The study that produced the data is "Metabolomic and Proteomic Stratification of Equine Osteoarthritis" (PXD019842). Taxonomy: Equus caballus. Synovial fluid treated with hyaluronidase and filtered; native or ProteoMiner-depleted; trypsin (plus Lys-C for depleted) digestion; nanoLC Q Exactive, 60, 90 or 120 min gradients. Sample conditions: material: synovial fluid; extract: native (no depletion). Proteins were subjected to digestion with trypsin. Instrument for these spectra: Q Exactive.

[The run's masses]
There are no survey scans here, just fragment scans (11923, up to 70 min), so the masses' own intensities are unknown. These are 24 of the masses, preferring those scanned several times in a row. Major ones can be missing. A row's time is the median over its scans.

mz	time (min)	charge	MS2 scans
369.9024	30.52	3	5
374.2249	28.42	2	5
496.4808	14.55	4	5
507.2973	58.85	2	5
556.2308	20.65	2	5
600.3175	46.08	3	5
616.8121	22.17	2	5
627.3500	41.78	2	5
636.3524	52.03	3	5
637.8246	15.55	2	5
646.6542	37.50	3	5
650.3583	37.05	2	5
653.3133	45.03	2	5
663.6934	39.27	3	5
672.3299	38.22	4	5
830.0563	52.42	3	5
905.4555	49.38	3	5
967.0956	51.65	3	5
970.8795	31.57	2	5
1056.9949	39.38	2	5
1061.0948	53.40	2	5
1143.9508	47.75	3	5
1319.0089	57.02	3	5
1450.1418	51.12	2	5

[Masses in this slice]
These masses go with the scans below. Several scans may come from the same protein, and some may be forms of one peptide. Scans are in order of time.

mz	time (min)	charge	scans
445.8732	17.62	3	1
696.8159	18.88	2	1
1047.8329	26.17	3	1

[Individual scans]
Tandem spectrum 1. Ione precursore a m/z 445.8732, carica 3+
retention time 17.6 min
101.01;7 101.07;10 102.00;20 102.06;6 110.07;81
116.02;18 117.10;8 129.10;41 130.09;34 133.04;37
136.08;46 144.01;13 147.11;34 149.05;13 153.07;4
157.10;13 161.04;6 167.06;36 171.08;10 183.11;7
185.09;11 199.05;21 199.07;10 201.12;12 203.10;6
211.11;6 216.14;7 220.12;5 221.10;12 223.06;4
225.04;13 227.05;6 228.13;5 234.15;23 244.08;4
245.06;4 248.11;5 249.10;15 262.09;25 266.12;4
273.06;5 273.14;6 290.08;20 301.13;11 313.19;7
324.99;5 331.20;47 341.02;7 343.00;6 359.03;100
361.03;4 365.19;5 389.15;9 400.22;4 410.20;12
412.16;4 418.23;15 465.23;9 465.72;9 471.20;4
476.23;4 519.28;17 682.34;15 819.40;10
Match: C[Carbamidomethyl]EVQHYTSPSK, 99%
From: Ig-like domain-containing protein (H9GZV1)
Annotated peaks: y1 147.11; y2 234.15; y3 331.20; y4 418.23; y5 519.28; y6 682.34; y7 819.40; y7²⁺ 410.20; b2 290.08; b3 389.15; y1-H2O 129.10; y1-NH3 130.09; y2-H2O 216.14; y3-H2O 313.19; y3-H2O²⁺ 157.10; y4-H2O 400.22; y8-H2O²⁺ 465.23; y8-NH3²⁺ 465.72; a1 133.04; a2 262.09; int SP 185.09; int VQ 228.13; int QH 266.12; int HY-CO 273.14; int HY 301.13; int VQH 365.19; immonium Q 101.07; immonium E 102.06; immonium H 110.07; immonium Y 136.08

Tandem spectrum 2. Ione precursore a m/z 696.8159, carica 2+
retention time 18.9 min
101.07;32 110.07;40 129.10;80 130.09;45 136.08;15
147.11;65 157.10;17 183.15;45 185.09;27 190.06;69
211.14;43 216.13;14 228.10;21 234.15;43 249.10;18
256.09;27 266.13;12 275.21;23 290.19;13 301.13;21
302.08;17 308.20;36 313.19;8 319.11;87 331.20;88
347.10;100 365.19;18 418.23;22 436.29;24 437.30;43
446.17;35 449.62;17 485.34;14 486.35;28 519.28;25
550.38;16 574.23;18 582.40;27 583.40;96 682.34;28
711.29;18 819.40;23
Relative to scan 1, this peptide measures about 57.02 Da heavier. Shared peaks include that scan's y1, y2, y3, y4, y5, y6 and y7. Moved by the same mass: that scan's b2 to 347.10, b3 to 446.17.
Match: [Carbamidomethyl]-C[Carbamidomethyl]EVQHYTSPSK, 70%
From: Ig-like domain-containing protein (H9GZV1), if the peptide is right
Annotated peaks: y1 147.11; y2 234.15; y3 331.20; y4 418.23; y5 519.28; y6 682.34; y7 819.40; b2 347.10; b3 446.17; b4 574.23; b5 711.29; y1-H2O 129.10; y1-NH3 130.09; y2-H2O 216.13; y3-H2O 313.19; a1 190.06; a2 319.11; int SP-CO 157.10; int SP 185.09; int QH 266.13; int HY 301.13; int VQH 365.19; immonium Q 101.07; immonium H 110.07; immonium Y 136.08

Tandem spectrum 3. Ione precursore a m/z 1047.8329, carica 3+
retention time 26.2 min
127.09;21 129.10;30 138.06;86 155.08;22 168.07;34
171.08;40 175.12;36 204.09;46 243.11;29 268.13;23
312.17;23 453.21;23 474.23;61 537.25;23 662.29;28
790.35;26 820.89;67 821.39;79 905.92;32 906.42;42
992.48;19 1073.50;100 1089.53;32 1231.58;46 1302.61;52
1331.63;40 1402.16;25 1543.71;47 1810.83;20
Match: GGAGPP[Oxidation]GPEGGKGPAGAP[Oxidation]GPP[Oxidation]GAAGTP[Oxidation]GLQGMP[Oxidation]GER, 35%
From: Collagen type III alpha 1 chain (COL3A1, A0A9L0T3T3), if the peptide is right
Annotated peaks: y1 175.12; y4 474.23; y6 662.29; y7 790.35; y10 1073.50; y10²⁺ 537.25; y12 1231.58; y13 1302.61; y16 1543.71; y17²⁺ 820.89; y19 1810.83; y19²⁺ 905.92; b4 243.11; b6 453.21; b17 1331.63; int GP-CO 127.09; int GP 155.08; int P[Oxidation]G 171.08; int GPP[Oxidation] 268.13; y17²⁺ M+1 821.39; y19²⁺ M+1 906.42

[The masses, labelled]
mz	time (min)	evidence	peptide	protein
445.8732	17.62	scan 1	C[Carbamidomethyl]EVQHYTSPSK	Ig-like domain-containing protein (H9GZV1)
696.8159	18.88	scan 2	[Carbamidomethyl]-C[Carbamidomethyl]EVQHYTSPSK (uncertain)	Ig-like domain-containing protein (H9GZV1), if the peptide is right
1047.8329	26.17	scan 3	GGAGPP[Oxidation]GPEGGKGPAGAP[Oxidation]GPP[Oxidation]GAAGTP[Oxidation]GLQGMP[Oxidation]GER (only a guess)	COL3A1, if the peptide is right